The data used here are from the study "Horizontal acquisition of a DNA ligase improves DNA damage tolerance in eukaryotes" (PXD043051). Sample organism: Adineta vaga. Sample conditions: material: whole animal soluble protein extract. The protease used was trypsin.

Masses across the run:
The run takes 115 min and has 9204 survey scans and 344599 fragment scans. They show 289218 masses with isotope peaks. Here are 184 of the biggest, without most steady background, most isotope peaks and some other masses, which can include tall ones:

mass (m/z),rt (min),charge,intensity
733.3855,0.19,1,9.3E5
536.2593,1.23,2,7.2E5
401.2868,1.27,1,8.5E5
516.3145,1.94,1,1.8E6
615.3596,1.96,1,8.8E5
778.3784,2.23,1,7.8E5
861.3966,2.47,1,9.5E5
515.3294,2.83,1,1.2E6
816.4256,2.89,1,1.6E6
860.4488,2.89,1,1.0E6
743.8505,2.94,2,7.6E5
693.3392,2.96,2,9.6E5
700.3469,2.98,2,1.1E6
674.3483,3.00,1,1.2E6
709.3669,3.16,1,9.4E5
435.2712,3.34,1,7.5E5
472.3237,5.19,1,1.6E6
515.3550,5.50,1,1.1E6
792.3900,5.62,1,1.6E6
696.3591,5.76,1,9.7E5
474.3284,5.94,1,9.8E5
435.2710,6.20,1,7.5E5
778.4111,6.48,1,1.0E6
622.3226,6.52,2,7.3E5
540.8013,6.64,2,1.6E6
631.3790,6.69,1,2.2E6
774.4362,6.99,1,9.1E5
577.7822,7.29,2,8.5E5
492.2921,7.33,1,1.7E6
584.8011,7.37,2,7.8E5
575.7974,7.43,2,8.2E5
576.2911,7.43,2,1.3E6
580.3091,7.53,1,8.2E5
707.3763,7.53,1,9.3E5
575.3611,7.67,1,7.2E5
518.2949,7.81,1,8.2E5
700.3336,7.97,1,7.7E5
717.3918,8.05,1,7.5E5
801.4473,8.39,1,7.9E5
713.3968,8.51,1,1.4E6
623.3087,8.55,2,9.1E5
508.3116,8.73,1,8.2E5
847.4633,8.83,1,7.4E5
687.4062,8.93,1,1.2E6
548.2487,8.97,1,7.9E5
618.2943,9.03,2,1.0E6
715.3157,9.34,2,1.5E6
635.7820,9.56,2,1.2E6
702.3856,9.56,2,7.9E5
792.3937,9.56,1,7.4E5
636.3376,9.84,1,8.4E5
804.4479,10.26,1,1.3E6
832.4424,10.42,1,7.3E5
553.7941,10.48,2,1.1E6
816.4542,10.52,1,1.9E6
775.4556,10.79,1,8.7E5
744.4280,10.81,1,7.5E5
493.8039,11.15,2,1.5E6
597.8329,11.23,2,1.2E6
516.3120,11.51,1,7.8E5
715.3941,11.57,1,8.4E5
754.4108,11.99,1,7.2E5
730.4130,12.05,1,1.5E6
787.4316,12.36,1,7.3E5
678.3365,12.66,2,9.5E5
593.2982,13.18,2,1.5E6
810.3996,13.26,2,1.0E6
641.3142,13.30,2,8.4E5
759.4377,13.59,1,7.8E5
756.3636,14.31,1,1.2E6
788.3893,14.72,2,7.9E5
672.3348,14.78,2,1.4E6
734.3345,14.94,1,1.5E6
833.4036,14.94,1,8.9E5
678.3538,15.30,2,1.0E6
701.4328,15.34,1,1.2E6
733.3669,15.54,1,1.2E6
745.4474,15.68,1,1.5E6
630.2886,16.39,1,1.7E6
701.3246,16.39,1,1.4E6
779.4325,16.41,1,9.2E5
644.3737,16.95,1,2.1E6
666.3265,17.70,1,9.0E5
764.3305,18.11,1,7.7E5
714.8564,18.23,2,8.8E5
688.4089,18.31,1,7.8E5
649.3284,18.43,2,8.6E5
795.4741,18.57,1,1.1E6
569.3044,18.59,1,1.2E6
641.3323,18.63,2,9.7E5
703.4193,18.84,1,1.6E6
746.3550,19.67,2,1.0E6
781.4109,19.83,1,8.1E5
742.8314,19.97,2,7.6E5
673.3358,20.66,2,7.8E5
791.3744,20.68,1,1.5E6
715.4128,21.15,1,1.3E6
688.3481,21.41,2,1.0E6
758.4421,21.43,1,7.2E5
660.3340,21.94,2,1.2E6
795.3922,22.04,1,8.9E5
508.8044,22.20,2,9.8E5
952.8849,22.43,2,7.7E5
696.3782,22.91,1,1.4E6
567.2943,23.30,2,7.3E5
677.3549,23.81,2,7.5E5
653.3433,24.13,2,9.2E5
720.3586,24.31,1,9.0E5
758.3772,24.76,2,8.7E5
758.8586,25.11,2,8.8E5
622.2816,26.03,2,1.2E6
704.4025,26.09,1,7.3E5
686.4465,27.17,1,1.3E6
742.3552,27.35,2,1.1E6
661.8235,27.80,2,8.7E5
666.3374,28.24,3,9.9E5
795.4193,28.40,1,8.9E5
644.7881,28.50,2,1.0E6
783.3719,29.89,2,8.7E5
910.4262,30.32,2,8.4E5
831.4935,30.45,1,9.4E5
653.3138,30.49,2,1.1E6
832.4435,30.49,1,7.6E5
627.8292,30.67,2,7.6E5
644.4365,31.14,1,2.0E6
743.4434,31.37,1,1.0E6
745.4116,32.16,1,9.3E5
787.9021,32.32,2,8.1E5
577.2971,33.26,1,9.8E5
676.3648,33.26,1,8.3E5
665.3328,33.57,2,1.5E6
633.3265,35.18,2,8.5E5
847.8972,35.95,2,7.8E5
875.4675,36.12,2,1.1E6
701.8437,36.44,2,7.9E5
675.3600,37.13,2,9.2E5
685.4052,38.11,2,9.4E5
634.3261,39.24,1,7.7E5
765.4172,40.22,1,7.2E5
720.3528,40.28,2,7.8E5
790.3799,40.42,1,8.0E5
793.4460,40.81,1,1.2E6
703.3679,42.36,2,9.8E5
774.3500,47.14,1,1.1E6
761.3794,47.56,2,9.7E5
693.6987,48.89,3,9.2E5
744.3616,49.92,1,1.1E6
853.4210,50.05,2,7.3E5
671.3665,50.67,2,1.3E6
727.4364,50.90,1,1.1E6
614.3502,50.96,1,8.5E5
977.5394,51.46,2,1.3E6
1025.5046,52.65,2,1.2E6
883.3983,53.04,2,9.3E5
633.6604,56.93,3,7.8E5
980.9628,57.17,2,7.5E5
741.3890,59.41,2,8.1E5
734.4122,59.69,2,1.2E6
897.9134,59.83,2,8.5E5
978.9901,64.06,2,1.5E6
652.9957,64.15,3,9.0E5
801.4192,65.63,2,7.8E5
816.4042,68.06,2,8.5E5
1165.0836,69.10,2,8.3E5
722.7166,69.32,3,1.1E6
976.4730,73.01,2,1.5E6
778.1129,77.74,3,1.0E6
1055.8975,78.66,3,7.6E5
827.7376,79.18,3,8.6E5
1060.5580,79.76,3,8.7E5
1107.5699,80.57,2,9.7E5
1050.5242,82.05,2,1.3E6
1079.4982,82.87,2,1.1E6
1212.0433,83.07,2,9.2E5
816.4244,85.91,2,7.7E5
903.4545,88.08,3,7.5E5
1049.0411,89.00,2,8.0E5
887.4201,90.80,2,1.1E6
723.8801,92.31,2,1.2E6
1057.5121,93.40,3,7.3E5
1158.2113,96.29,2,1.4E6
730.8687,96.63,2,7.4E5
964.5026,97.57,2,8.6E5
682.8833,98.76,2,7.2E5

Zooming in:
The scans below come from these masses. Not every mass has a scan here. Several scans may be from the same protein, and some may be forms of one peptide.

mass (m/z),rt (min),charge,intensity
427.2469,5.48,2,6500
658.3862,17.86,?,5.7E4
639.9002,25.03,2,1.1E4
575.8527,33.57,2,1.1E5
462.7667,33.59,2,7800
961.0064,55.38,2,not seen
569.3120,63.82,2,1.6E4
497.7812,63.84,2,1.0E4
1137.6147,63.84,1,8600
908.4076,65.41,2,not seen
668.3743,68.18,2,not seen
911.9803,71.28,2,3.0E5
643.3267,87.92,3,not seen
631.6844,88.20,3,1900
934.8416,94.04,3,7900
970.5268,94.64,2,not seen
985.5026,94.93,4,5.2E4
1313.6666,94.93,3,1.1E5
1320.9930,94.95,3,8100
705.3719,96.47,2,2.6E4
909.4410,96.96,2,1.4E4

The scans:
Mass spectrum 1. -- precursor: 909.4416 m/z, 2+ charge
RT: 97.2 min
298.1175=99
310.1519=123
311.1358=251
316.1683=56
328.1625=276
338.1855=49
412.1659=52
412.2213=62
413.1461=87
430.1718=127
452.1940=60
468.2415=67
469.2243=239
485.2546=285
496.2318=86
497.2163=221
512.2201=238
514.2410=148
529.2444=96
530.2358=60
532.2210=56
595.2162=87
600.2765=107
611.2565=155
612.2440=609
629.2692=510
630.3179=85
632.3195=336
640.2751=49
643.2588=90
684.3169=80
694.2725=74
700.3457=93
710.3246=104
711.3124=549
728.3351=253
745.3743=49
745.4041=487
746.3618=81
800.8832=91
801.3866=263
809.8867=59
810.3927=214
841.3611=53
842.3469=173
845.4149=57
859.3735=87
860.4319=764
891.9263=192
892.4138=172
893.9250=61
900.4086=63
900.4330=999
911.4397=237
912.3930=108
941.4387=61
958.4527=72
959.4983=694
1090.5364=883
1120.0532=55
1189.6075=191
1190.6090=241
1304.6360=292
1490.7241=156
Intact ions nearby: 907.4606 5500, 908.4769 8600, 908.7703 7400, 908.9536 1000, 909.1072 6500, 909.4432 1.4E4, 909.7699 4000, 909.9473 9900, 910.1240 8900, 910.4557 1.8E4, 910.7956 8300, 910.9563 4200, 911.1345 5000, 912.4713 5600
Assignments: 338.1855: y2 +YR; 485.2546: y3 +F; 632.3195: y4 +F; 745.4041: y5 +L; 860.4319: y6 +D; 959.4983: y7 +V; 1090.5364: y8 +M; 1189.6075: y9 +V; 1304.6360: y10 +D; 1490.7241: y11 +W; 809.8867: y12++ +Q; 845.4149: y13++ +A; 328.1625: b3 +QAQ; 514.2410: b4 +W; 629.2692: b5 +D; 728.3351: b6 +V; 859.3735: b7 +M; 958.4527: b8 +V; 800.8832: y12-H2O++; 801.3866: y12-NH3++; 310.1519: b3-H2O; 311.1358: b3-NH3; 496.2318: b4-H2O; 497.2163: b4-NH3; 611.2565: b5-H2O; 612.2440: b5-NH3; 710.3246: b6-H2O; 711.3124: b6-NH3; 841.3611: b7-H2O; 842.3469: b7-NH3; 700.3457: a6; 900.4330: prec-H2O++; 430.1718: int QWD; 529.2444: int QWDV; 532.2210: int WDVM; 1190.6090: y9 M+1
Candidates:
#1 QAQWDVMVDLFFYR (0.99)
Source protein: a variant or close relative of Small ribosomal subunit protein uS2 (JYZ213_LOCUS36076, A0A815IT48, Adineta steineri)

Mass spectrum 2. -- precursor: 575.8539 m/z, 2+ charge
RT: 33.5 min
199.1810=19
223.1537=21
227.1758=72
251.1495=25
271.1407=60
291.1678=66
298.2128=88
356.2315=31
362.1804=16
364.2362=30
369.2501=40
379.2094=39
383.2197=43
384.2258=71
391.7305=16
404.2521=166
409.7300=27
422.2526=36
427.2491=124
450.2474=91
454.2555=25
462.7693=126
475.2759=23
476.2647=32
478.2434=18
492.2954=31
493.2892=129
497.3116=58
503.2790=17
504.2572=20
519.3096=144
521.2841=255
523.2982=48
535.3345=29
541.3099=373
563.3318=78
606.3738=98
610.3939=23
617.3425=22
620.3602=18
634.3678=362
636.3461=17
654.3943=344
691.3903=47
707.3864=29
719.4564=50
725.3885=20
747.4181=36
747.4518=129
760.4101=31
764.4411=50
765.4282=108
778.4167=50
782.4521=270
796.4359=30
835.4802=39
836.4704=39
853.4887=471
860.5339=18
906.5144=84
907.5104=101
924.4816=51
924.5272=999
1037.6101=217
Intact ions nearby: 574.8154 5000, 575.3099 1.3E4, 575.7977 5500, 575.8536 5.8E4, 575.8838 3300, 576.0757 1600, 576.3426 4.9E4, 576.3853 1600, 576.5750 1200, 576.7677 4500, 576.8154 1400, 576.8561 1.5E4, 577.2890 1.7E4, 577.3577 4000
Assignments: 291.1678: y3 +GSK; 404.2521: y4 +I; 541.3099: y5 +H; 654.3943: y6 +L; 782.4521: y7 +Q; 391.7305: y7++; 853.4887: y8 +A; 427.2491: y8++; 924.5272: y9 +A; 462.7693: y9++; 1037.6101: y10 +L; 519.3096: y10++; 227.1758: b2 +IL; 298.2128: b3 +A; 369.2501: b4 +A; 497.3116: b5 +Q; 610.3939: b6 +L; 747.4518: b7 +H; 860.5339: b8 +I; 523.2982: y5-H2O; 764.4411: y7-H2O; 765.4282: y7-NH3; 383.2197: y7-NH3++; 835.4802: y8-H2O; 836.4704: y8-NH3; 906.5144: y9-H2O; 454.2555: y9-NH3++; 199.1810: a2; 719.4564: a7; 223.1537: int LH-CO; 251.1495: int LH; 271.1407: int AAQ; 364.2362: int LHI; 379.2094: int QLH; 384.2258: int LAAQ; 450.2474: int AQLH; 492.2954: int QLHI
Candidates:
#1 ILAAQLHIGSK (0.99)
Source protein: a variant or close relative of Small ribosomal subunit protein uS2 (JYZ213_LOCUS36076, A0A815IT48, Adineta steineri)

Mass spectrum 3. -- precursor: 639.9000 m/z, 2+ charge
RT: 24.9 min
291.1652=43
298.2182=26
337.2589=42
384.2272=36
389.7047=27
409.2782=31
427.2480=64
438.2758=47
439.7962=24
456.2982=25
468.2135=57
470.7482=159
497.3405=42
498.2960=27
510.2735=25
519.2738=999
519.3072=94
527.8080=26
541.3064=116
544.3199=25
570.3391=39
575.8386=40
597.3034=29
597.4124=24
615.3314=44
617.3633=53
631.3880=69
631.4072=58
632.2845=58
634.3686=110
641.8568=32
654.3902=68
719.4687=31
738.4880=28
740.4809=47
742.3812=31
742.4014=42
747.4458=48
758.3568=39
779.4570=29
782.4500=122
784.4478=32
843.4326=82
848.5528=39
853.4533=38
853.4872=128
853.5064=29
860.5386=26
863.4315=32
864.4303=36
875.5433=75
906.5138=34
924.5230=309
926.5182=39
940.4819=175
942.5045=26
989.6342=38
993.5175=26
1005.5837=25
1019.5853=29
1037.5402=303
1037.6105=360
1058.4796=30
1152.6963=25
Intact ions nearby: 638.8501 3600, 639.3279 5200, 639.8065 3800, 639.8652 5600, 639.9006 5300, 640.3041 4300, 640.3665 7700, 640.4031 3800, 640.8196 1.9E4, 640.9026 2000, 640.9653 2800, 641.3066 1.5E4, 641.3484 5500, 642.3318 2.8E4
Against scan 2, this peptide measures about 128.09 Da heavier. The peaks in common include that scan's y5, y6, y7, y8, y8++, y9, y10 and y10++. Shifted by that mass: scan 2's b4 to 497.3405 (b5 here), b6 to 738.4880 (b7 here), b7 to 875.5433 (b8 here).
Assignments: 291.1652: y3 +GSK; 541.3064: y5 +HI; 654.3902: y6 +L; 782.4500: y7 +Q; 853.4872: y8 +A; 427.2480: y8++; 924.5230: y9 +A; 1037.6105: y10 +L; 519.3072: y10++; 497.3405: b5; 738.4880: b7 +QL; 875.5433: b8 +H; 438.2758: b8++; 906.5138: y9-H2O; 337.2589: b3-H2O; 409.2782: b4-NH3; 631.3880: prec-NH3++
Candidates:
#1 KILAAQLHIGSK (0.99)
Source protein: a variant or close relative of Small ribosomal subunit protein uS2 (JYZ213_LOCUS36076, A0A815IT48, Adineta steineri)

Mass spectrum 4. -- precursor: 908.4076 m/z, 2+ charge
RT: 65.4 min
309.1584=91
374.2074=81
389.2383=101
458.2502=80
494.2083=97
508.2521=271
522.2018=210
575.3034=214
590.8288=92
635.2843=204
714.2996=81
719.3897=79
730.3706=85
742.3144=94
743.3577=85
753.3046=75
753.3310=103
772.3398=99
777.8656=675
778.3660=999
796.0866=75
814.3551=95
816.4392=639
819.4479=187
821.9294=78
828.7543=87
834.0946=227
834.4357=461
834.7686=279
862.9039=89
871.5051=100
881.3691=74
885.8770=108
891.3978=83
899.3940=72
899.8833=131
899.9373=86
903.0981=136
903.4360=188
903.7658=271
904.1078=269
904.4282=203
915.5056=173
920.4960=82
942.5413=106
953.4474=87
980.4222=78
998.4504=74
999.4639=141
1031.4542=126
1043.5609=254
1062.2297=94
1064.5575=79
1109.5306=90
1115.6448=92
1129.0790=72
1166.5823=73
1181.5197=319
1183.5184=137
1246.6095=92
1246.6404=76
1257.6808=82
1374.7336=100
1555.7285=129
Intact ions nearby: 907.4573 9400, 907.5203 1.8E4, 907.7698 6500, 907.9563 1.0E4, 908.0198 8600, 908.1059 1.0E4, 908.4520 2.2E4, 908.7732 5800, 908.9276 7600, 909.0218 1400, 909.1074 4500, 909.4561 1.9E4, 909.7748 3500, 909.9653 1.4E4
Assignments: 389.2383: y3 +IEK; 575.3034: y5 +GE; 1181.5197: y10; 777.8656: y13++ +PYI; 522.2018: b4; 635.2843: b5 +I; 494.2083: a4; 899.3940: prec-H2O++; 899.8833: prec-NH3++; 778.3660: y13++ M+1
Candidates:
#1 C(+57.02)TPYITDC(+57.02)VMGEIEK (0.90)
Source protein: rRNA-processing protein FCF1 homolog (EDS130_LOCUS8276, A0A813ZUT6, Adineta ricciae)

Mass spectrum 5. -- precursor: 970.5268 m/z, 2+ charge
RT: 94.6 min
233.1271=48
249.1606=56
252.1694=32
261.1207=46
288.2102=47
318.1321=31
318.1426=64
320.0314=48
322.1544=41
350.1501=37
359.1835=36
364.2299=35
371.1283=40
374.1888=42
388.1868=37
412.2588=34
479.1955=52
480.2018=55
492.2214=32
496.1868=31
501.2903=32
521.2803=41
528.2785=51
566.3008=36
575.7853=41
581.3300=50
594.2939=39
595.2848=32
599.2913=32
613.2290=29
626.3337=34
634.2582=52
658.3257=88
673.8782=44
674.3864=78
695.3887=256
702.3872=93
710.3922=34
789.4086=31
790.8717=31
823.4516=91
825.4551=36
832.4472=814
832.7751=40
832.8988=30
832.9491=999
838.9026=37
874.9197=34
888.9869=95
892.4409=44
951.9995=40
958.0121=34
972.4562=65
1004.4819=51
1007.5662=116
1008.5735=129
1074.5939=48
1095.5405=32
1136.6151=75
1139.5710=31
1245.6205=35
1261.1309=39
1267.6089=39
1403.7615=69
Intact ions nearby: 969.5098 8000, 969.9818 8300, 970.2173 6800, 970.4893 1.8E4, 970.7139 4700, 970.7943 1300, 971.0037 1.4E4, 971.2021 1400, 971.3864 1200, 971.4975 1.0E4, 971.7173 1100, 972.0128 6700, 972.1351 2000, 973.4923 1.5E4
Assignments: 695.3887: y5; 823.4516: y6 +Q; 1007.5662: y8 +AL; 1136.6151: y9 +E; 673.8782: y11++ +PI; 1403.7615: y12 +G; 702.3872: y12++; 832.4472: y14++ +PY; 888.9869: y15++ +L; 594.2939: b5; 249.1606: a2; 566.3008: a5; 318.1426: int PYG; 521.2803: int PYLF; 528.2785: int PYGPI; 832.9491: y14++ M+1; 1008.5735: y8 M+1
Candidates:
#1 YLPYGPIEALQPYLFR (0.99)
Source protein: Proline dehydrogenase (XAT740_LOCUS43451, A0A815XKK6, Adineta ricciae)

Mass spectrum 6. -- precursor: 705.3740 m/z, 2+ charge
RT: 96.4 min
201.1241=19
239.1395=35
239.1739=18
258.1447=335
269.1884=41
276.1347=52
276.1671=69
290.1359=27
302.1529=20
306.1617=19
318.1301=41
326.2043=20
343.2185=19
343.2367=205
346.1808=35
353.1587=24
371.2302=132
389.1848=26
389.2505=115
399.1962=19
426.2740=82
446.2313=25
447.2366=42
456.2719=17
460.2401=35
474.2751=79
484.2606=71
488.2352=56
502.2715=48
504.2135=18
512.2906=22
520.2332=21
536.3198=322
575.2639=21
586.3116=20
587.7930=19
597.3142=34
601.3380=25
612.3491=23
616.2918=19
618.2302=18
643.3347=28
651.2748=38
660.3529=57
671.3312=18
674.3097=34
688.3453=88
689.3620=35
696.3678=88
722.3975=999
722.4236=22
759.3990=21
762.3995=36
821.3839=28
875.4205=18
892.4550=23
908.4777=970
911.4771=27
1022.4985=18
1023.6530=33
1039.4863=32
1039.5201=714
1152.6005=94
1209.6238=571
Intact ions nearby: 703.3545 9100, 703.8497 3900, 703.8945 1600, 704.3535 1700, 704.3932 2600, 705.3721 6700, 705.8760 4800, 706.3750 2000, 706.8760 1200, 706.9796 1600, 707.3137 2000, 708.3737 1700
Assignments: 276.1671: y2 +TR; 389.2505: y3 +L; 536.3198: y4 +F; 722.3975: y5 +W; 908.4777: y6 +W; 1039.5201: y7 +M; 1152.6005: y8 +L; 1209.6238: y9 +G; 201.1241: b2 +SI; 258.1447: b3 +G; 371.2302: b4 +L; 502.2715: b5 +M; 688.3453: b6 +W; 446.2313: y6-NH3++; 1022.4985: y7-NH3; 484.2606: b5-H2O; 343.2367: a4; 474.2751: a5; 660.3529: a6; 696.3678: prec-H2O++; 302.1529: int GLM; 447.2366: int WFL; 488.2352: int GLMW; 520.2332: int WWF; 651.2748: int MWWF
Candidates:
#1 SIGLMWWFLTR (0.99)
Source protein: a variant or close relative of Small ribosomal subunit protein uS2 (JYZ213_LOCUS36076, A0A815IT48, Adineta steineri)

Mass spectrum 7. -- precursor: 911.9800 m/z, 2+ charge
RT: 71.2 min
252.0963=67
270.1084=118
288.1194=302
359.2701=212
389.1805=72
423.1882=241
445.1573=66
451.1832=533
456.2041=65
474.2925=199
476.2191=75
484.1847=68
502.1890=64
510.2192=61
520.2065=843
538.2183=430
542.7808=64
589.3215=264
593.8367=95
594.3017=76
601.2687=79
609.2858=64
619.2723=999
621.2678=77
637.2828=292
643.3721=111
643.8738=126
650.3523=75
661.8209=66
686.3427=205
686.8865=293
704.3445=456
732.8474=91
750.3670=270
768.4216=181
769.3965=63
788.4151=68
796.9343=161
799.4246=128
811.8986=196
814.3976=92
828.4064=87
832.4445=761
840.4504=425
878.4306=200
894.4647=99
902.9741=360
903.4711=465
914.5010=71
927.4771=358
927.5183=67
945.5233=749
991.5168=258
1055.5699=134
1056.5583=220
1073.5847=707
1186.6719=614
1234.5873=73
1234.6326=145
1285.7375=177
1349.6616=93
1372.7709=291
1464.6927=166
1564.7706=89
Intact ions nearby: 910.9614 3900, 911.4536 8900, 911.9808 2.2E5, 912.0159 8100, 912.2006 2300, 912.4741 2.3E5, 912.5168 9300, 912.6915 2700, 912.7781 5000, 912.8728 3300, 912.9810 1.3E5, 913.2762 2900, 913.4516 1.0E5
Assignments: 359.2701: y3 +VLK; 474.2925: y4 +D; 589.3215: y5 +D; 704.3445: y6 +D; 832.4445: y7 +K; 945.5233: y8 +L; 1073.5847: y9 +Q; 1186.6719: y10 +L; 593.8367: y10++; 1285.7375: y11 +V; 643.3721: y11++; 1372.7709: y12 +S; 686.8865: y12++; 768.4216: y13++ +Y; 796.9343: y14++ +G; 840.4504: y15++ +S; 288.1194: b3 +(+42.01)-TSG; 451.1832: b4 +Y; 538.2183: b5 +S; 637.2828: b6 +V; 750.3670: b7 +L; 878.4306: b8 +Q; 991.5168: b9 +L; 1234.6326: b11 +KD; 1349.6616: b12 +D; 1464.6927: b13 +D; 732.8474: b13++; 686.3427: y6-H2O; 927.5183: y8-H2O; 1055.5699: y9-H2O; 1056.5583: y9-NH3; 788.4151: y14-NH3++; 270.1084: b3-H2O; 520.2065: b5-H2O; 619.2723: b6-H2O; 423.1882: a4; 510.2192: a5; 609.2858: a6; 902.9741: prec-H2O++; 903.4711: prec-NH3++; 445.1573: int DDDV; 643.8738: y11++ M+1
Candidates:
#1 (+42.01)-TSGYSVLQLKDDDVLK (0.99)
Source protein: a variant or close relative of Small ribosomal subunit protein uS2 (JYZ213_LOCUS36076, A0A815IT48, Adineta steineri)

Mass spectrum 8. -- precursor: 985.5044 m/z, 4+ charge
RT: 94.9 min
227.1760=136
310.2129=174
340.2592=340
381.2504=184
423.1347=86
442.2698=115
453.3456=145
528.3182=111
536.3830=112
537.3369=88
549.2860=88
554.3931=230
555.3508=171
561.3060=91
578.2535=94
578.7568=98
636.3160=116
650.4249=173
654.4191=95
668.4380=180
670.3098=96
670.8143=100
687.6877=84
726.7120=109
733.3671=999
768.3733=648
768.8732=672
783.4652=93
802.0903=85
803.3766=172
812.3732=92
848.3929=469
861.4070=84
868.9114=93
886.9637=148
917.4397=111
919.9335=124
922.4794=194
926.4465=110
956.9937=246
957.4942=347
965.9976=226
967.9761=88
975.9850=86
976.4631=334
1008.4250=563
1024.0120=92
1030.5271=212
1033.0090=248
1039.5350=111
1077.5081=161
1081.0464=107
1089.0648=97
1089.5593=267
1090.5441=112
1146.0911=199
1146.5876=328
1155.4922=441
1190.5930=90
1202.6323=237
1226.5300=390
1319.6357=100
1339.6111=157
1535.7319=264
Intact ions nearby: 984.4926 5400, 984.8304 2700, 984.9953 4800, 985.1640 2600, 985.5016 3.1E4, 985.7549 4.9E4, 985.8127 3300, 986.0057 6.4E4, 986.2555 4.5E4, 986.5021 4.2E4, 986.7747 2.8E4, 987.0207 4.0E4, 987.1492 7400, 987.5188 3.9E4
Assignments: 549.2860: y4; 636.3160: y5 +S; 733.3671: y6 +P; 848.3929: y7 +D; 1008.4250: y8 +C(+57.02); 1155.4922: y9 +F; 578.2535: y9++; 1226.5300: y10 +A; 1339.6111: y11 +I; 670.3098: y11++; 1535.7319: y13 +PV; 768.3733: y13++; 227.1760: b2 +LI; 340.2592: b3 +I; 453.3456: b4 +I; 554.3931: b5 +T; 668.4380: b6 +N; 886.9637: b16++; 922.4794: b17++ +A; 965.9976: b18++ +S; 1039.5350: b19++ +F; 1089.0648: b20++ +V; 1146.0911: b21++ +N; 1202.6323: b22++ +I; 536.3830: b5-H2O; 650.4249: b6-H2O; 956.9937: b18-H2O++; 957.4942: b18-NH3++; 1030.5271: b19-H2O++; 310.2129: int IPV; 381.2504: int PVIA; 423.1347: int FC(+57.02)D; 442.2698: int IITN; 528.3182: int PVIAF; 578.7568: y9++ M+1; 670.8143: y11++ M+1; 768.8732: y13++ M+1; 1146.5876: b21++ M+1
Candidates:
#1 LIIITNPNVDHQAVDEASFVNIPVIAFC(+57.02)DPSTC(+57.02)LR (0.99)
Source protein: a variant or close relative of Small ribosomal subunit protein uS2 (JYZ213_LOCUS36076, A0A815IT48, Adineta steineri)

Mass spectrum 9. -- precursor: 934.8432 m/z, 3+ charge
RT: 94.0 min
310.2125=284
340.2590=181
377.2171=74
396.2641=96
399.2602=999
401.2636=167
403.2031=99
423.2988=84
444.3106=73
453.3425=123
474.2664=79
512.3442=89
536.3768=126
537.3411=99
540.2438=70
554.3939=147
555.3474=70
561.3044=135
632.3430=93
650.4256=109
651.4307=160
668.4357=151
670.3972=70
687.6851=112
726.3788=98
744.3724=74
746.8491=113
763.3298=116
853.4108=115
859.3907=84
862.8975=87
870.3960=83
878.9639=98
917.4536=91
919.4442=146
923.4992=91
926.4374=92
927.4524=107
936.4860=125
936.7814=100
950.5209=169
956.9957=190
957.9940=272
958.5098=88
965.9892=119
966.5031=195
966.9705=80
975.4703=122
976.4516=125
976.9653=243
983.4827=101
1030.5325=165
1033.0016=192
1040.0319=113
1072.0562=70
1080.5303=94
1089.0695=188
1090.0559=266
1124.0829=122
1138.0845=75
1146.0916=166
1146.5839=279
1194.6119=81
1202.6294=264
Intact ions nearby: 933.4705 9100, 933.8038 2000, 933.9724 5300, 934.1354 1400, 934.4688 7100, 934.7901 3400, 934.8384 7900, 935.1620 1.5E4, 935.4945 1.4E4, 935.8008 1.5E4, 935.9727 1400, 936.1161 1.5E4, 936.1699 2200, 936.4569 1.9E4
Against scan 8, the neutral mass is about 1136.48 Da lighter. The peaks in common include that scan's b3, b4, b5, b6, b18++, b20++, b21++ and b22++. Shifted by that mass: scan 8's y13 to 399.2602 (y4 here).
Assignments: 399.2602: y4; 512.3442: y5 +I; 340.2590: b3 +LII; 453.3425: b4 +I; 554.3939: b5 +T; 668.4357: b6 +N; 965.9892: b18++; 1089.0695: b20++ +FV; 1146.0916: b21++ +N; 1202.6294: b22++ +I; 536.3768: b5-H2O; 650.4256: b6-H2O; 956.9957: b18-H2O++; 1030.5325: b19-H2O++; 310.2125: int IPV; 423.2988: int IPVI; 1146.5839: b21++ M+1
Candidates:
#1 LIIITNPNVDHQAVDEASFVNIPVIA (0.90)
Source protein: a variant or close relative of Small ribosomal subunit protein uS2 (JYZ213_LOCUS36076, A0A815IT48, Adineta steineri)

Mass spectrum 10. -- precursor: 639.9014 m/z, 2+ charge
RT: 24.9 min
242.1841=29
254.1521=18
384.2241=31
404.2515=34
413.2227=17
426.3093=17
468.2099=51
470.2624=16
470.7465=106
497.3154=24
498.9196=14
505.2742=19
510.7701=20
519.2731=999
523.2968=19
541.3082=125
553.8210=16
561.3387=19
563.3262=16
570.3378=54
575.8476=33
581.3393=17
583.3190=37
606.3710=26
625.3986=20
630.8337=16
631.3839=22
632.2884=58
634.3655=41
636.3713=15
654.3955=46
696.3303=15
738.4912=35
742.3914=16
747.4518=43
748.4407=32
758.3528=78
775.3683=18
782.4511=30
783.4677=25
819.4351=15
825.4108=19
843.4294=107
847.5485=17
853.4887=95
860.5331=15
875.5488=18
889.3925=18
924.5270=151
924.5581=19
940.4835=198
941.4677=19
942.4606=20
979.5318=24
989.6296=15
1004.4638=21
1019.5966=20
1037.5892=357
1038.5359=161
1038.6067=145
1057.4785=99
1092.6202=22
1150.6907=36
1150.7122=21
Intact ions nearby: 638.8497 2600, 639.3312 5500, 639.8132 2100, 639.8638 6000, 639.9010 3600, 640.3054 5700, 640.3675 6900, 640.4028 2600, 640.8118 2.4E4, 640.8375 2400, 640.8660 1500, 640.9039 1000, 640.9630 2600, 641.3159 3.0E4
The same precursor as scan 3 and at about the same time. The peaks in common include that scan's b7, b8, y5, y6, y7, y8 and y9.
Assignments: 404.2515: y4; 541.3082: y5 +H; 654.3955: y6 +L; 782.4511: y7 +Q; 853.4887: y8 +A; 924.5270: y9 +A; 1150.6907: y11 +IL; 575.8476: y11++; 242.1841: b2 +KI; 426.3093: b4 +LA; 625.3986: b6 +AQ; 738.4912: b7 +L; 875.5488: b8 +H; 523.2968: y5-H2O; 636.3713: y6-H2O; 1019.5966: y10-H2O; 847.5485: a8; 631.3839: prec-NH3++
Candidates:
#1 KILAAQLHIGSK (0.99)
Source protein: a variant or close relative of Small ribosomal subunit protein uS2 (JYZ213_LOCUS36076, A0A815IT48, Adineta steineri)

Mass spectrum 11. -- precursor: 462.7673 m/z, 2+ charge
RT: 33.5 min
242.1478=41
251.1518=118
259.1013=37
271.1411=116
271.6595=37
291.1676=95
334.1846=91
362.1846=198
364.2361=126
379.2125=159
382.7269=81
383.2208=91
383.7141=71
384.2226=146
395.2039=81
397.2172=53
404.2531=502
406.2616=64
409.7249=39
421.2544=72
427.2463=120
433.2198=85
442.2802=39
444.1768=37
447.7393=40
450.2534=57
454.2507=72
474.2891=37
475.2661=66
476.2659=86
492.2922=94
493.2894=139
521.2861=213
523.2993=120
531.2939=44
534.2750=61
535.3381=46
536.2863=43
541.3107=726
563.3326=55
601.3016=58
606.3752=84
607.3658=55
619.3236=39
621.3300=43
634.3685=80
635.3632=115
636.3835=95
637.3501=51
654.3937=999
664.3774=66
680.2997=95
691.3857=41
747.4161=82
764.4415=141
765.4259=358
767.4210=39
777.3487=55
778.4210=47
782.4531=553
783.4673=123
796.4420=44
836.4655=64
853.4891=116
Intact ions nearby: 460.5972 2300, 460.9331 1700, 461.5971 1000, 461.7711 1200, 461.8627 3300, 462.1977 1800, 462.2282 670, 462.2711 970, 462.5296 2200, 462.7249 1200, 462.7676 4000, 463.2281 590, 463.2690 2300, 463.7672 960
Against scan 2, this peptide measures about 226.17 Da lighter. The two peak together, so the shorter may have broken off the longer in the ion source. The peaks in common include scan 2's y3, y4, y5, y6, y7, y8 and y8++. Moved by the same mass: that scan's b5 to 271.1411 (b3 here), b6 to 384.2226 (b4 here), b7 to 521.2861 (b5 here), b8 to 634.3685 (b6 here).
Assignments: 291.1676: y3 +GSK; 404.2531: y4 +I; 541.3107: y5 +H; 654.3937: y6 +L; 782.4531: y7 +Q; 853.4891: y8 +A; 427.2463: y8++; 271.1411: b3 +AAQ; 384.2226: b4 +L; 521.2861: b5 +H; 634.3685: b6 +I; 691.3857: b7 +G; 778.4210: b8 +S; 523.2993: y5-H2O; 636.3835: y6-H2O; 764.4415: y7-H2O; 765.4259: y7-NH3; 382.7269: y7-H2O++; 383.2208: y7-NH3++; 836.4655: y8-NH3; 493.2894: a5; 606.3752: a6; 454.2507: prec-NH3++; 242.1478: int QL; 251.1518: int LH; 364.2361: int LHI; 379.2125: int QLH; 395.2039: int HIGS; 421.2544: int LHIG; 492.2922: int QLHI
Candidates:
#1 AAQLHIGSK (0.99)
Source protein: a variant or close relative of Small ribosomal subunit protein uS2 (JYZ213_LOCUS36076, A0A815IT48, Adineta steineri)

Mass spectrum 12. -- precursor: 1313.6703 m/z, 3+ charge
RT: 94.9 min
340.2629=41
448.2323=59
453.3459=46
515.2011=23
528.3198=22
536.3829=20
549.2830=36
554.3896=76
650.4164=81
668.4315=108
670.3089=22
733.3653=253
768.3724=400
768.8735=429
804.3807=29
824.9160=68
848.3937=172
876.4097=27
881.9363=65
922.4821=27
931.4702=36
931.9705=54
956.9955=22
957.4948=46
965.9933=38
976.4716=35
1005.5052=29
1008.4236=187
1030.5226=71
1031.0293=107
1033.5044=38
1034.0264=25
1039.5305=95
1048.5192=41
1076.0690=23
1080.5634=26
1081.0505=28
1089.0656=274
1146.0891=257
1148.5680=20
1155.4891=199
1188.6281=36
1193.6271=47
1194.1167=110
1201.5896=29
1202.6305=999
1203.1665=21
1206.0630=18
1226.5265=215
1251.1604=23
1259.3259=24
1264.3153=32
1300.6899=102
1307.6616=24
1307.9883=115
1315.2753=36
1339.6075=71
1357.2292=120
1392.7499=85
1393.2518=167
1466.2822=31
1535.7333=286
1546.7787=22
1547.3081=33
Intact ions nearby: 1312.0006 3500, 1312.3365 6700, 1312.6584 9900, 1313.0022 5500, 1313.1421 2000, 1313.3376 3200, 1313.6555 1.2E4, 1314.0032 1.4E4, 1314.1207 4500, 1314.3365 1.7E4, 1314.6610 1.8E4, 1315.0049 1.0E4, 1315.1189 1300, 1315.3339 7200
Same neutral mass as scan 8, in a different charge state and at about the same time. Shared peaks include that scan's y7, y8, y9, y10, y11, y11++, y13 and y13++.
Assignments: 448.2323: y3 +C(+57.02)LR; 549.2830: y4 +T; 733.3653: y6 +PS; 848.3937: y7 +D; 1008.4236: y8 +C(+57.02); 1155.4891: y9 +F; 1226.5265: y10 +A; 1339.6075: y11 +I; 670.3089: y11++; 1535.7333: y13 +PV; 768.3724: y13++; 824.9160: y14++ +I; 881.9363: y15++ +N; 931.4702: y16++ +V; 1048.5192: y18++ +SF; 1148.5680: y20++ +EA; 1206.0630: y21++ +D; 340.2629: b3 +LII; 453.3459: b4 +I; 554.3896: b5 +T; 668.4315: b6 +N; 922.4821: b17++; 965.9933: b18++ +S; 1039.5305: b19++ +F; 1089.0656: b20++ +V; 1146.0891: b21++ +N; 1202.6305: b22++ +I; 1251.1604: b23++ +P; 1300.6899: b24++ +V; 1357.2292: b25++ +I; 1392.7499: b26++ +A; 1466.2822: b27++ +F; 536.3829: b5-H2O; 650.4164: b6-H2O; 956.9955: b18-H2O++; 957.4948: b18-NH3++; 1030.5226: b19-H2O++; 1031.0293: b19-NH3++; 1080.5634: b20-NH3++; 1193.6271: b22-H2O++; 1194.1167: b22-NH3++; 1307.6616: prec-H2O+++; 1307.9883: prec-NH3+++; 528.3198: int PVIAF; 768.8735: y13++ M+1; 931.9705: y16++ M+1; 1393.2518: b26++ M+1
Candidates:
#1 LIIITNPNVDHQAVDEASFVNIPVIAFC(+57.02)DPSTC(+57.02)LR (0.99)
Source protein: a variant or close relative of Small ribosomal subunit protein uS2 (JYZ213_LOCUS36076, A0A815IT48, Adineta steineri)

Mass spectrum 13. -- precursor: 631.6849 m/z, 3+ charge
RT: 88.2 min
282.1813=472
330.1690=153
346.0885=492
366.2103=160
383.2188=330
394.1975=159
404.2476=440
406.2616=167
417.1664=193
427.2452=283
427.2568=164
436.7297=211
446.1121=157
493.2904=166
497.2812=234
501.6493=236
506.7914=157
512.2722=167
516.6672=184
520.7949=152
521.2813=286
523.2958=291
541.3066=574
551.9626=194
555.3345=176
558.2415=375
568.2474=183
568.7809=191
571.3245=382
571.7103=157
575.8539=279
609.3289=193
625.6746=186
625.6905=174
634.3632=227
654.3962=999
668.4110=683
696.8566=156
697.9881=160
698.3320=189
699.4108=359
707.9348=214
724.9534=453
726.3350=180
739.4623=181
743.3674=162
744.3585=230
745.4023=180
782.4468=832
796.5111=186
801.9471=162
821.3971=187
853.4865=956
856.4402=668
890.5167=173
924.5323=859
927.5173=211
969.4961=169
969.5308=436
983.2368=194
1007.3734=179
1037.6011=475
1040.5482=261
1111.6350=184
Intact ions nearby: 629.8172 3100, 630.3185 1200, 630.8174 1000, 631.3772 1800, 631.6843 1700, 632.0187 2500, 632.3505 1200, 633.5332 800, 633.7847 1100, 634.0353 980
Relative to scan 10, the neutral mass is about 614.24 Da heavier. Shared peaks include scan 10's y4, y5, y6, y7, y8, y9 and y11++. Moved by the same mass: that scan's b2 to 856.4402 (b7 here), b4 to 1040.5482 (b9 here).
Assignments: 404.2476: y4; 541.3066: y5 +H; 654.3962: y6 +L; 782.4468: y7 +Q; 853.4865: y8 +A; 427.2452: y8++; 924.5323: y9 +A; 1037.6011: y10 +L; 575.8539: y11++ +I; 668.4110: y12++ +K(+57.02); 724.9534: y13++ +L; 346.0885: b3 +DDD; 558.2415: b5 +VL; 743.3674: b6 +K(+57.02); 856.4402: b7 +I; 969.5308: b8 +L; 1040.5482: b9 +A; 520.7949: b9++; 745.4023: b13++; 801.9471: b14++ +I; 523.2958: y5-H2O; 383.2188: y7-NH3++; 726.3350: b6-NH3; 512.2722: b9-NH3++; 625.6905: prec-H2O+++
Candidates:
#1 DDDVLK(+57.02)ILAAQLHIGSK (0.90)
Source protein: a variant or close relative of Small ribosomal subunit protein uS2 (JYZ213_LOCUS36076, A0A815IT48, Adineta steineri)

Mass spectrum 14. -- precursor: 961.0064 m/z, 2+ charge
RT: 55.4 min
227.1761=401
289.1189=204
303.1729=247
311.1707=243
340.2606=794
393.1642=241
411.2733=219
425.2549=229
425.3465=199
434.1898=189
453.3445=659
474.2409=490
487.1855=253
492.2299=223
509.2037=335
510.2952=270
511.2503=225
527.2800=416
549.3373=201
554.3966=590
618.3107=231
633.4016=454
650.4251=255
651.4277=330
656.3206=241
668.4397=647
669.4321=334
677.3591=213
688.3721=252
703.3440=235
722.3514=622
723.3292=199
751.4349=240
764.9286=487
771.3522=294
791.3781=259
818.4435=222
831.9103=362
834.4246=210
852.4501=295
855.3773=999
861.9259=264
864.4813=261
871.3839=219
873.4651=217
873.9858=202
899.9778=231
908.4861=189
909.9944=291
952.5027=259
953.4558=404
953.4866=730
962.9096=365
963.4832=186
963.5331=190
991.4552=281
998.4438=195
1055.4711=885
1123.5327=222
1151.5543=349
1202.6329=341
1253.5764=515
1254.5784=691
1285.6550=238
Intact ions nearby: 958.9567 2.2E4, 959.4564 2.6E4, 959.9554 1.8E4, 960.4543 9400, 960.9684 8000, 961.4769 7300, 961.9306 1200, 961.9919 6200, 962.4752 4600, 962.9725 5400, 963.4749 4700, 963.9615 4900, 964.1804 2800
Assignments: 393.1642: y4; 492.2299: y5 +V; 1253.5764: y12; 791.3781: y15++ +ITN; 227.1761: b2 +LI; 340.2606: b3 +I; 453.3445: b4 +I; 554.3966: b5 +T; 668.4397: b6 +N; 764.9286: b14++; 908.4861: b17++ +SEA; 650.4251: b6-H2O; 899.9778: b17-NH3++; 425.3465: a4; 952.5027: prec-NH3++; 311.1707: int PNV; 1254.5784: y12 M+1
Candidates:
#1 LIIITNPNVDHQAVSEAS (0.90)
Source protein: a variant or close relative of Small ribosomal subunit protein uS2 (JYZ213_LOCUS36076, A0A815IT48, Adineta steineri)

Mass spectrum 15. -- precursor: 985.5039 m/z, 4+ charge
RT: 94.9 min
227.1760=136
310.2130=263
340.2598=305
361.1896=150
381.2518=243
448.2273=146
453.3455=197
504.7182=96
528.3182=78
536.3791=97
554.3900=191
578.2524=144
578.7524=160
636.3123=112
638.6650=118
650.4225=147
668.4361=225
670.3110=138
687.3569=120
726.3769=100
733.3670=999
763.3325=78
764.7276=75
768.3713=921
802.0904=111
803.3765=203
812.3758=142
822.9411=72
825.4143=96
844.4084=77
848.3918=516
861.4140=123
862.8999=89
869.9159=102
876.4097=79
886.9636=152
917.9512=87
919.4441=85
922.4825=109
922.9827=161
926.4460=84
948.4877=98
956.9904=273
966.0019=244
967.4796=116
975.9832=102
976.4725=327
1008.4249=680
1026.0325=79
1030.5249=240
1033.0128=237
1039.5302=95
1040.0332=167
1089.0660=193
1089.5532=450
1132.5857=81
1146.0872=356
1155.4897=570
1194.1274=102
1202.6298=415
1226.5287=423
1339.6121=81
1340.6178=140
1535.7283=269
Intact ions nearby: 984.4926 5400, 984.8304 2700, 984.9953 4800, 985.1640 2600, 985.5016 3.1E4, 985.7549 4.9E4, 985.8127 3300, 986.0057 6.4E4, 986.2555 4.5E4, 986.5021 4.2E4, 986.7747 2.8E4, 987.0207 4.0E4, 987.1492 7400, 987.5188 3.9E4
Same precursor as scan 8 and at about the same time. Shared peaks include scan 8's y8, y9, y9++, y10, y11, y11++, y13 and y13++.
Assignments: 636.3123: y5; 733.3670: y6 +P; 848.3918: y7 +D; 1008.4249: y8 +C(+57.02); 504.7182: y8++; 1155.4897: y9 +F; 578.2524: y9++; 1226.5287: y10 +A; 1339.6121: y11 +I; 670.3110: y11++; 1535.7283: y13 +PV; 768.3713: y13++; 227.1760: b2 +LI; 340.2598: b3 +I; 453.3455: b4 +I; 554.3900: b5 +T; 668.4361: b6 +N; 886.9636: b16++; 922.4825: b17++ +A; 966.0019: b18++ +S; 1039.5302: b19++ +F; 1089.0660: b20++ +V; 1146.0872: b21++ +N; 1202.6298: b22++ +I; 536.3791: b5-H2O; 650.4225: b6-H2O; 956.9904: b18-H2O++; 1030.5249: b19-H2O++; 1194.1274: b22-NH3++; 310.2130: int IPV; 361.1896: int FVN; 381.2518: int PVIA; 528.3182: int PVIAF; 578.7524: y9++ M+1; 922.9827: b17++ M+1; 1040.0332: b19++ M+1
Candidates:
#1 LIIITNPNVDHQAVDEASFVNIPVIAFC(+57.02)DPSTC(+57.02)LR (0.99)
Source protein: a variant or close relative of Small ribosomal subunit protein uS2 (JYZ213_LOCUS36076, A0A815IT48, Adineta steineri)

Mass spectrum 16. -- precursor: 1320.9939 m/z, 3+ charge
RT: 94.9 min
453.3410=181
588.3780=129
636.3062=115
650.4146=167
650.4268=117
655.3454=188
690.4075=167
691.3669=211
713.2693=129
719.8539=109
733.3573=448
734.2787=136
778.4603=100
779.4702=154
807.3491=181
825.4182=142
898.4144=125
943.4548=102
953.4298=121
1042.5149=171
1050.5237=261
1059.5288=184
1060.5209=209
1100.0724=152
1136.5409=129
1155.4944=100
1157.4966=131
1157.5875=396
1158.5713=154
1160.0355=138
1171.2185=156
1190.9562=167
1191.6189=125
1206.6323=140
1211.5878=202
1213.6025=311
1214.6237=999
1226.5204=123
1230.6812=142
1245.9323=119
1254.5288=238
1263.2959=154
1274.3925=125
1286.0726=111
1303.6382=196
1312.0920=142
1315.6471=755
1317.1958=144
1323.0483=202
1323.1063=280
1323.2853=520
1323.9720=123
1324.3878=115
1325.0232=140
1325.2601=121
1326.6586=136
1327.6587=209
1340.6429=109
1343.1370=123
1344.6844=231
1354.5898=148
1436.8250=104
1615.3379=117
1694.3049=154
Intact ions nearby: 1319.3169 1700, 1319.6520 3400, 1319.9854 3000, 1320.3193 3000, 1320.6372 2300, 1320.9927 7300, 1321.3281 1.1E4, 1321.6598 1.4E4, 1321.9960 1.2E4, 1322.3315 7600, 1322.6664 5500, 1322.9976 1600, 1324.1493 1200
Assignments: 636.3062: y5; 733.3573: y6 +P; 1155.4944: y9 +FC(+57.02)D; 1226.5204: y10 +A; 719.8539: y12++ +VI; 453.3410: b4; 1230.6812: b11; 1050.5237: b19++; 1100.0724: b20++ +V; 1213.6025: b22++ +NI; 650.4268: b6-H2O
Candidates:
#1 LIIITNPNVDHQAVDEASFVNIPVIAFC(+57.02)DPSTC(+57.02)LR, carrying a sodium ion in place of a proton (+21.982 Da) at an undetermined site (0.40)
Source protein: a variant or close relative of Small ribosomal subunit protein uS2 (JYZ213_LOCUS36076, A0A815IT48, Adineta steineri), if the peptide is right

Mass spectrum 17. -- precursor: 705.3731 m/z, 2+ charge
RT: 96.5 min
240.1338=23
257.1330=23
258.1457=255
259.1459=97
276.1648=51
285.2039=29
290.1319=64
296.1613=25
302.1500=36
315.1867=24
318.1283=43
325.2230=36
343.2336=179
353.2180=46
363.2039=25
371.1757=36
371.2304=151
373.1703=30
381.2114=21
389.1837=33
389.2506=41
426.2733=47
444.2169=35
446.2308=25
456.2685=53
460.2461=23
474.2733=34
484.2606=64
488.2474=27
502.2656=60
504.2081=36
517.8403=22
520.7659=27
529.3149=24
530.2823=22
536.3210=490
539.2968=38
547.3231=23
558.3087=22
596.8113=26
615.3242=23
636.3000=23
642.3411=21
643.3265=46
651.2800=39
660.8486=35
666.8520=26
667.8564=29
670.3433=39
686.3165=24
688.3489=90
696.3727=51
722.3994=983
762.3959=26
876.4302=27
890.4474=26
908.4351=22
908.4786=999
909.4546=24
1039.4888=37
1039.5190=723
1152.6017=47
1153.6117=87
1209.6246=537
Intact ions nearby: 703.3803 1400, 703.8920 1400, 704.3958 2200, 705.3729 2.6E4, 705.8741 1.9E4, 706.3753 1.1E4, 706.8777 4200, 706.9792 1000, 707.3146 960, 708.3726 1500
Same precursor as scan 6 and at about the same time. The peaks in common include scan 6's y2, y3, y4, y5, y6, y7, y8 and y9.
Assignments: 276.1648: y2 +TR; 389.2506: y3 +L; 536.3210: y4 +F; 722.3994: y5 +W; 908.4786: y6 +W; 1039.5190: y7 +M; 1152.6017: y8 +L; 1209.6246: y9 +G; 258.1457: b3 +SIG; 371.2304: b4 +L; 502.2656: b5 +M; 688.3489: b6 +W; 446.2308: y6-NH3++; 240.1338: b3-H2O; 353.2180: b4-H2O; 484.2606: b5-H2O; 670.3433: b6-H2O; 343.2336: a4; 474.2733: a5; 696.3727: prec-H2O++; 290.1319: int MW-CO; 318.1283: int MW; 504.2081: int MWW; 651.2800: int MWWF
Candidates:
#1 SIGLMWWFLTR (0.99)
Source protein: a variant or close relative of Small ribosomal subunit protein uS2 (JYZ213_LOCUS36076, A0A815IT48, Adineta steineri)

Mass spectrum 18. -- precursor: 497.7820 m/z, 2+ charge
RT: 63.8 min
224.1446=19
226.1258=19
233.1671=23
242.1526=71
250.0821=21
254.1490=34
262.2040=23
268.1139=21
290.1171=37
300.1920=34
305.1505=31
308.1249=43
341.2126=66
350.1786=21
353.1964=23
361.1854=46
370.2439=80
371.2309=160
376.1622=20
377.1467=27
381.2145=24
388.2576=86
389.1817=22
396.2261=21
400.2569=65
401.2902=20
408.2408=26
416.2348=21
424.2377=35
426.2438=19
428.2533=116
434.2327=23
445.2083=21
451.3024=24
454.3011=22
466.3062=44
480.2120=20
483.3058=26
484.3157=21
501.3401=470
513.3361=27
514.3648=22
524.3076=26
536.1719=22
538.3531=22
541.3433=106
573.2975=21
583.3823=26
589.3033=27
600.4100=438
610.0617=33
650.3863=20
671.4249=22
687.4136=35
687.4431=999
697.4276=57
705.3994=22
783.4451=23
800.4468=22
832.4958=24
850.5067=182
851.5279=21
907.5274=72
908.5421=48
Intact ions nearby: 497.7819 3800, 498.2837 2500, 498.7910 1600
Assignments: 388.2576: y3 +QLK; 501.3401: y4 +L; 600.4100: y5 +V; 687.4431: y6 +S; 850.5067: y7 +Y; 907.5274: y8 +G; 308.1249: b3 +SGY; 370.2439: y3-H2O; 371.2309: y3-NH3; 484.3157: y4-NH3; 583.3823: y5-NH3; 832.4958: y7-H2O; 290.1171: b3-H2O; 377.1467: b4-H2O; 589.3033: b6-H2O; 242.1526: int LQ; 300.1920: int SVL; 428.2533: int SVLQ; 454.3011: int VLQL
Candidates:
#1 SGYSVLQLK (0.99)
Source protein: Small ribosomal subunit protein uS2 (JYZ213_LOCUS36076, A0A815IT48, Adineta steineri)

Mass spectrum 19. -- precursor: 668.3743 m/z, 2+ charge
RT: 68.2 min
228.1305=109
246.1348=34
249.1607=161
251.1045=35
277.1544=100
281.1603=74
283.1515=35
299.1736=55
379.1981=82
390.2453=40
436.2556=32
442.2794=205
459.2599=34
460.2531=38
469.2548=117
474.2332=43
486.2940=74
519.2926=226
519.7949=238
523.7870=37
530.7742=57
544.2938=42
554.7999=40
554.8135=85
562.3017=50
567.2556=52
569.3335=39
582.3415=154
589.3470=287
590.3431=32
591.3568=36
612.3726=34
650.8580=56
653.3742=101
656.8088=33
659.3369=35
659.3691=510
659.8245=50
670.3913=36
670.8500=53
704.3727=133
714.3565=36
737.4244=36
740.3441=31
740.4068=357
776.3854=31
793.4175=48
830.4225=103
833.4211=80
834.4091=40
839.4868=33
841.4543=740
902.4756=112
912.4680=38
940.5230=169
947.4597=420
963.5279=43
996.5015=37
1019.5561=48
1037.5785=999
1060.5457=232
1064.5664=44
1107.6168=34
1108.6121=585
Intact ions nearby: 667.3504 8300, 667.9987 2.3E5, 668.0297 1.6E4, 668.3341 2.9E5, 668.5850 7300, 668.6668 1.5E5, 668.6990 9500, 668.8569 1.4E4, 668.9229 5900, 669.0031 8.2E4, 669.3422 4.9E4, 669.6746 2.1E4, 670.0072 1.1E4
Assignments: 469.2548: y3 +FFR; 582.3415: y4 +L; 653.3742: y5 +A; 740.4068: y6 +S; 841.4543: y7 +T; 940.5230: y8 +V; 1037.5785: y9 +P; 519.2926: y9++; 1108.6121: y10 +A; 554.8135: y10++; 228.1305: b2 +QV; 299.1736: b3 +A; 1019.5561: y9-H2O; 281.1603: b3-H2O; 379.1981: b4-NH3; 659.3691: prec-H2O++; 519.7949: y9++ M+1
Candidates:
#1 QVAPVTSALFFR (0.99)
Source protein: rRNA-processing protein FCF1 homolog (EDS130_LOCUS8276, A0A813ZUT6, Adineta ricciae)
Apparently also in the isolation window: YLLNEDFPGIR, charge 2, m/z 668.85; its peaks: 277.1544: b2; 442.2794: y4; 589.3470: y5; 704.3727: y6; 947.4597: y8; 1060.5457: y9

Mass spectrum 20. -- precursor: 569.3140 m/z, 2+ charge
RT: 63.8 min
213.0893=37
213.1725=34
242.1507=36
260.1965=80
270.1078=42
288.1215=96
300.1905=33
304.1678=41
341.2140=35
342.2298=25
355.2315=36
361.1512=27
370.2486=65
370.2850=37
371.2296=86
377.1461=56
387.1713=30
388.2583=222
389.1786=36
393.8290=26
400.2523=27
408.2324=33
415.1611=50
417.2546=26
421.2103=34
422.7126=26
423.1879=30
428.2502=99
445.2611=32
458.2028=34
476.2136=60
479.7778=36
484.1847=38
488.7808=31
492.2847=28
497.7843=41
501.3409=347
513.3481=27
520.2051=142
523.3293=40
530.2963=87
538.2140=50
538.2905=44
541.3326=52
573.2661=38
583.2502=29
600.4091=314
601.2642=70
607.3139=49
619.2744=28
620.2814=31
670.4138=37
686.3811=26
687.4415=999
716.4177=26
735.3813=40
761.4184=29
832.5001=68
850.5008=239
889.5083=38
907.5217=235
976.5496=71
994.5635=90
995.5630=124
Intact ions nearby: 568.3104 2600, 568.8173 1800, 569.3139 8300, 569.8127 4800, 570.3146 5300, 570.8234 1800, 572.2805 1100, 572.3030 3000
Against scan 7, this peptide measures about 685.33 Da lighter. Recurring here: scan 7's b3 and b5. Shifted by that mass: scan 7's y8 to 260.1965 (y2 here), y9 to 388.2583 (y3 here), y10 to 501.3409 (y4 here), y11 to 600.4091 (y5 here), y12 to 687.4415 (y6 here).
Assignments: 260.1965: y2 +LK; 388.2583: y3 +Q; 501.3409: y4 +L; 600.4091: y5 +V; 687.4415: y6 +S; 850.5008: y7 +Y; 907.5217: y8 +G; 994.5635: y9 +S; 497.7843: y9++; 288.1215: b3 +(+42.01)-TSG; 538.2140: b5 +YS; 370.2486: y3-H2O; 371.2296: y3-NH3; 670.4138: y6-NH3; 832.5001: y7-H2O; 889.5083: y8-H2O; 445.2611: y8-H2O++; 976.5496: y9-H2O; 488.7808: y9-H2O++; 213.0893: b2-H2O; 270.1078: b3-H2O; 520.2051: b5-H2O; 619.2744: b6-H2O; 242.1507: int LQ; 300.1905: int SVL; 428.2502: int SVLQ
Candidates:
#1 (+42.01)-TSGYSVLQLK (0.99)
Source protein: Small ribosomal subunit protein uS2 (JYZ213_LOCUS36076, A0A815IT48, Adineta steineri)

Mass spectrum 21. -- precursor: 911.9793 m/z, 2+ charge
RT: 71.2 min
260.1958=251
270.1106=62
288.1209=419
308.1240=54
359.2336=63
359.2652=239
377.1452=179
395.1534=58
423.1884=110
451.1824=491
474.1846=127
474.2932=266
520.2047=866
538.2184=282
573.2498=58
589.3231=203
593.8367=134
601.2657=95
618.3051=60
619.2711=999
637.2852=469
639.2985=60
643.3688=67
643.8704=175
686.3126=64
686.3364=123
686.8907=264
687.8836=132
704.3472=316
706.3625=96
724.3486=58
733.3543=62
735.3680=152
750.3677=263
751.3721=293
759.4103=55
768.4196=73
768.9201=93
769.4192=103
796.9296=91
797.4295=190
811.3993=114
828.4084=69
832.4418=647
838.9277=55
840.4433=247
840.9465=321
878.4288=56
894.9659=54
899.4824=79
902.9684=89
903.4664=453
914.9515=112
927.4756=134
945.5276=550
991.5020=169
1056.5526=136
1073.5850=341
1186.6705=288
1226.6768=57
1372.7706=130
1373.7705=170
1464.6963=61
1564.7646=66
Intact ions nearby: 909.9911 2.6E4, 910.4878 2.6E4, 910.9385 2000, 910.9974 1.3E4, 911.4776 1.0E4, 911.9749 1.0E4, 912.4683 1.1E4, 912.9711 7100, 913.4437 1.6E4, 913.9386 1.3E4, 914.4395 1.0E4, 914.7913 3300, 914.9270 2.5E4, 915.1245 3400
Same precursor as scan 7 and at about the same time. Recurring here: scan 7's y10, y10++, y11++, y12, y12++, y13++, y14++ and y15++.
Assignments: 260.1958: y2 +LK; 359.2652: y3 +V; 474.2932: y4 +D; 589.3231: y5 +D; 704.3472: y6 +D; 832.4418: y7 +K; 945.5276: y8 +L; 1073.5850: y9 +Q; 1186.6705: y10 +L; 593.8367: y10++; 643.3688: y11++ +V; 1372.7706: y12 +S; 686.8907: y12++; 768.4196: y13++ +Y; 796.9296: y14++ +G; 840.4433: y15++ +S; 288.1209: b3 +(+42.01)-TSG; 451.1824: b4 +Y; 538.2184: b5 +S; 637.2852: b6 +V; 750.3677: b7 +L; 878.4288: b8 +Q; 991.5020: b9 +L; 1464.6963: b13; 838.9277: b15++ +VL; 686.3364: y6-H2O; 1056.5526: y9-NH3; 759.4103: y13-H2O++; 270.1106: b3-H2O; 520.2047: b5-H2O; 619.2711: b6-H2O; 423.1884: a4; 902.9684: prec-H2O++; 903.4664: prec-NH3++; 308.1240: int SGY; 395.1534: int SGYS; 474.1846: int KDDD; 768.9201: y13++ M+1; 769.4192: y13++ M+2; 840.9465: y15++ M+1; 1373.7705: y12 M+1
Candidates:
#1 (+42.01)-TSGYSVLQLKDDDVLK (0.99)
Source protein: a variant or close relative of Small ribosomal subunit protein uS2 (JYZ213_LOCUS36076, A0A815IT48, Adineta steineri)

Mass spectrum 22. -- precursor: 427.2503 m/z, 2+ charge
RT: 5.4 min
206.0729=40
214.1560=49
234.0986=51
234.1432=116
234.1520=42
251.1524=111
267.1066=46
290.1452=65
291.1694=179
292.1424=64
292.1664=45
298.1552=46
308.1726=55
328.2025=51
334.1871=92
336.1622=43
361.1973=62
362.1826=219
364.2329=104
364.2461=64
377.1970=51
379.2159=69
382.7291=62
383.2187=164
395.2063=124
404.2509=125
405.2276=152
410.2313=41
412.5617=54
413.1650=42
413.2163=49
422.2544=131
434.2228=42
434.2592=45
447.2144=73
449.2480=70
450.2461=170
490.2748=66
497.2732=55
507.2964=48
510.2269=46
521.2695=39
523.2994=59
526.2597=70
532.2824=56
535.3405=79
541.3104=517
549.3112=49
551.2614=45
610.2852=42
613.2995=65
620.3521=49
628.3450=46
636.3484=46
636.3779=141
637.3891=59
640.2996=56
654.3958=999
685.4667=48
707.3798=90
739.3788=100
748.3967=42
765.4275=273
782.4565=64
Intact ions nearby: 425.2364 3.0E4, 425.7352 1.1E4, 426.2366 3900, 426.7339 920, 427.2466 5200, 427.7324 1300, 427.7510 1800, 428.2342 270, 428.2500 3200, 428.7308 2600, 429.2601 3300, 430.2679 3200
Compared with scan 11, the neutral mass is about 71.03 Da lighter. Recurring here: scan 11's y3, y4, y5, y6 and y7. Moved by the same mass: that scan's b5 to 450.2461 (b4 here), b7 to 620.3521 (b6 here), b8 to 707.3798 (b7 here).
Assignments: 234.1432: y2 +SK; 291.1694: y3 +G; 404.2509: y4 +I; 541.3104: y5 +H; 654.3958: y6 +L; 782.4565: y7 +Q; 450.2461: b4; 620.3521: b6 +IG; 707.3798: b7 +S; 523.2994: y5-H2O; 636.3779: y6-H2O; 765.4275: y7-NH3; 382.7291: y7-H2O++; 383.2187: y7-NH3++; 422.2544: a4; 251.1524: int LH; 308.1726: int HIG; 364.2329: int LHI; 395.2063: int HIGS
Candidates:
#1 AQLHIGSK (0.99)
Source protein: a variant or close relative of Small ribosomal subunit protein uS2 (JYZ213_LOCUS36076, A0A815IT48, Adineta steineri)

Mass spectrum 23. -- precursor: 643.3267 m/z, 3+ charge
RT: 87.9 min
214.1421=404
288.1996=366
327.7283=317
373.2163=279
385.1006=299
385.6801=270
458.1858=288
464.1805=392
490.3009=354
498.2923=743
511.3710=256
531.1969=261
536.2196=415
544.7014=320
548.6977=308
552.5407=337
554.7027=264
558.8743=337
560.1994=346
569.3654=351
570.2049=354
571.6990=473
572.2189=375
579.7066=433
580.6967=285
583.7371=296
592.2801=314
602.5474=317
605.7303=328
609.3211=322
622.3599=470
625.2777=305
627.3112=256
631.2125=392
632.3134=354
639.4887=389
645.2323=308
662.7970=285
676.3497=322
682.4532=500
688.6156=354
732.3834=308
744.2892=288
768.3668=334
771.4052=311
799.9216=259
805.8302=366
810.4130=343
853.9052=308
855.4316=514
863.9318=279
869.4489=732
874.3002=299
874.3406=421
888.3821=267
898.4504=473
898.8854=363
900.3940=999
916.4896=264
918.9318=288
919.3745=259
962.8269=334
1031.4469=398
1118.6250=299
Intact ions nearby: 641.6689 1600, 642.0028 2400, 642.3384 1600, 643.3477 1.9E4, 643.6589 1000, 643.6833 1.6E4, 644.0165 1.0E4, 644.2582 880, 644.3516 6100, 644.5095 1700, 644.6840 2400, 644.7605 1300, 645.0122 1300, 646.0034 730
Assignments: 900.3940: y7; 1031.4469: y8 +M; 569.3654: b5; 682.4532: b6 +I
Candidates:
#1 VKLDIIQSMMDC(+57.02)LYAK (0.70)
Source protein: rRNA-processing protein FCF1 homolog (EDS130_LOCUS8276, A0A813ZUT6, Adineta ricciae), if the peptide is right

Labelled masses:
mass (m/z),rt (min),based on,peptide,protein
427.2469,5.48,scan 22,AQLHIGSK,a variant or close relative of Small ribosomal subunit protein uS2 (A0A815IT48)
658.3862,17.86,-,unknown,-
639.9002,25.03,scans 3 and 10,KILAAQLHIGSK,a variant or close relative of Small ribosomal subunit protein uS2 (A0A815IT48)
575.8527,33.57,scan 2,ILAAQLHIGSK,a variant or close relative of Small ribosomal subunit protein uS2 (A0A815IT48)
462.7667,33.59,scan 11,AAQLHIGSK,a variant or close relative of Small ribosomal subunit protein uS2 (A0A815IT48)
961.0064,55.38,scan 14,LIIITNPNVDHQAVSEAS,a variant or close relative of Small ribosomal subunit protein uS2 (A0A815IT48)
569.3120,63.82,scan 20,(+42.01)-TSGYSVLQLK,Small ribosomal subunit protein uS2 (A0A815IT48)
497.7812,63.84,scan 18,SGYSVLQLK,Small ribosomal subunit protein uS2 (A0A815IT48)
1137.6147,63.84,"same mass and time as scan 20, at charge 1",(+42.01)-TSGYSVLQLK,Small ribosomal subunit protein uS2 (A0A815IT48)
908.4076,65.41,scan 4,C(+57.02)TPYITDC(+57.02)VMGEIEK,rRNA-processing protein FCF1 homolog (A0A813ZUT6)
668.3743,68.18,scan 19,QVAPVTSALFFR,rRNA-processing protein FCF1 homolog (A0A813ZUT6)
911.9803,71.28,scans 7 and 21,(+42.01)-TSGYSVLQLKDDDVLK,a variant or close relative of Small ribosomal subunit protein uS2 (A0A815IT48)
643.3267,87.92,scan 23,VKLDIIQSMMDC(+57.02)LYAK (uncertain),"rRNA-processing protein FCF1 homolog (A0A813ZUT6), if the peptide is right"
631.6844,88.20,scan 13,DDDVLK(+57.02)ILAAQLHIGSK,a variant or close relative of Small ribosomal subunit protein uS2 (A0A815IT48)
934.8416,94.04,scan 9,LIIITNPNVDHQAVDEASFVNIPVIA,a variant or close relative of Small ribosomal subunit protein uS2 (A0A815IT48)
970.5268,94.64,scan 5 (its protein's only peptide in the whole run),YLPYGPIEALQPYLFR,Proline dehydrogenase (A0A815XKK6) (rests on one peptide)
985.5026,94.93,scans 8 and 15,LIIITNPNVDHQAVDEASFVNIPVIAFC(+57.02)DPSTC(+57.02)LR,a variant or close relative of Small ribosomal subunit protein uS2 (A0A815IT48)
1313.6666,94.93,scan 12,LIIITNPNVDHQAVDEASFVNIPVIAFC(+57.02)DPSTC(+57.02)LR,a variant or close relative of Small ribosomal subunit protein uS2 (A0A815IT48)
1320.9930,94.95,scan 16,LIIITNPNVDHQAVDEASFVNIPVIAFC(+57.02)DPSTC(+57.02)LR + a sodium ion in place of a proton (+21.982 Da) (site open) (only a guess),"a variant or close relative of Small ribosomal subunit protein uS2 (A0A815IT48), if the peptide is right"
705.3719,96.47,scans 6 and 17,SIGLMWWFLTR,a variant or close relative of Small ribosomal subunit protein uS2 (A0A815IT48)
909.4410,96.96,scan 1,QAQWDVMVDLFFYR,a variant or close relative of Small ribosomal subunit protein uS2 (A0A815IT48)

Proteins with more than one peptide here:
- Scans 1, 2, 3, 6, 7, 8, 9, 10, 11, 12, 13, 14, 15, 17, 18, 20, 21 and 22: 13 peptides of Small ribosomal subunit protein uS2 (JYZ213_LOCUS36076, A0A815IT48, Adineta steineri) or of its close relatives. Scan 16 may belong here too.
- Scans 4 and 19: 2 peptides of rRNA-processing protein FCF1 homolog (EDS130_LOCUS8276, A0A813ZUT6, Adineta ricciae). These scans cover residues 51-62 and 102-116 of its 202 residues. Scan 23 may belong here too.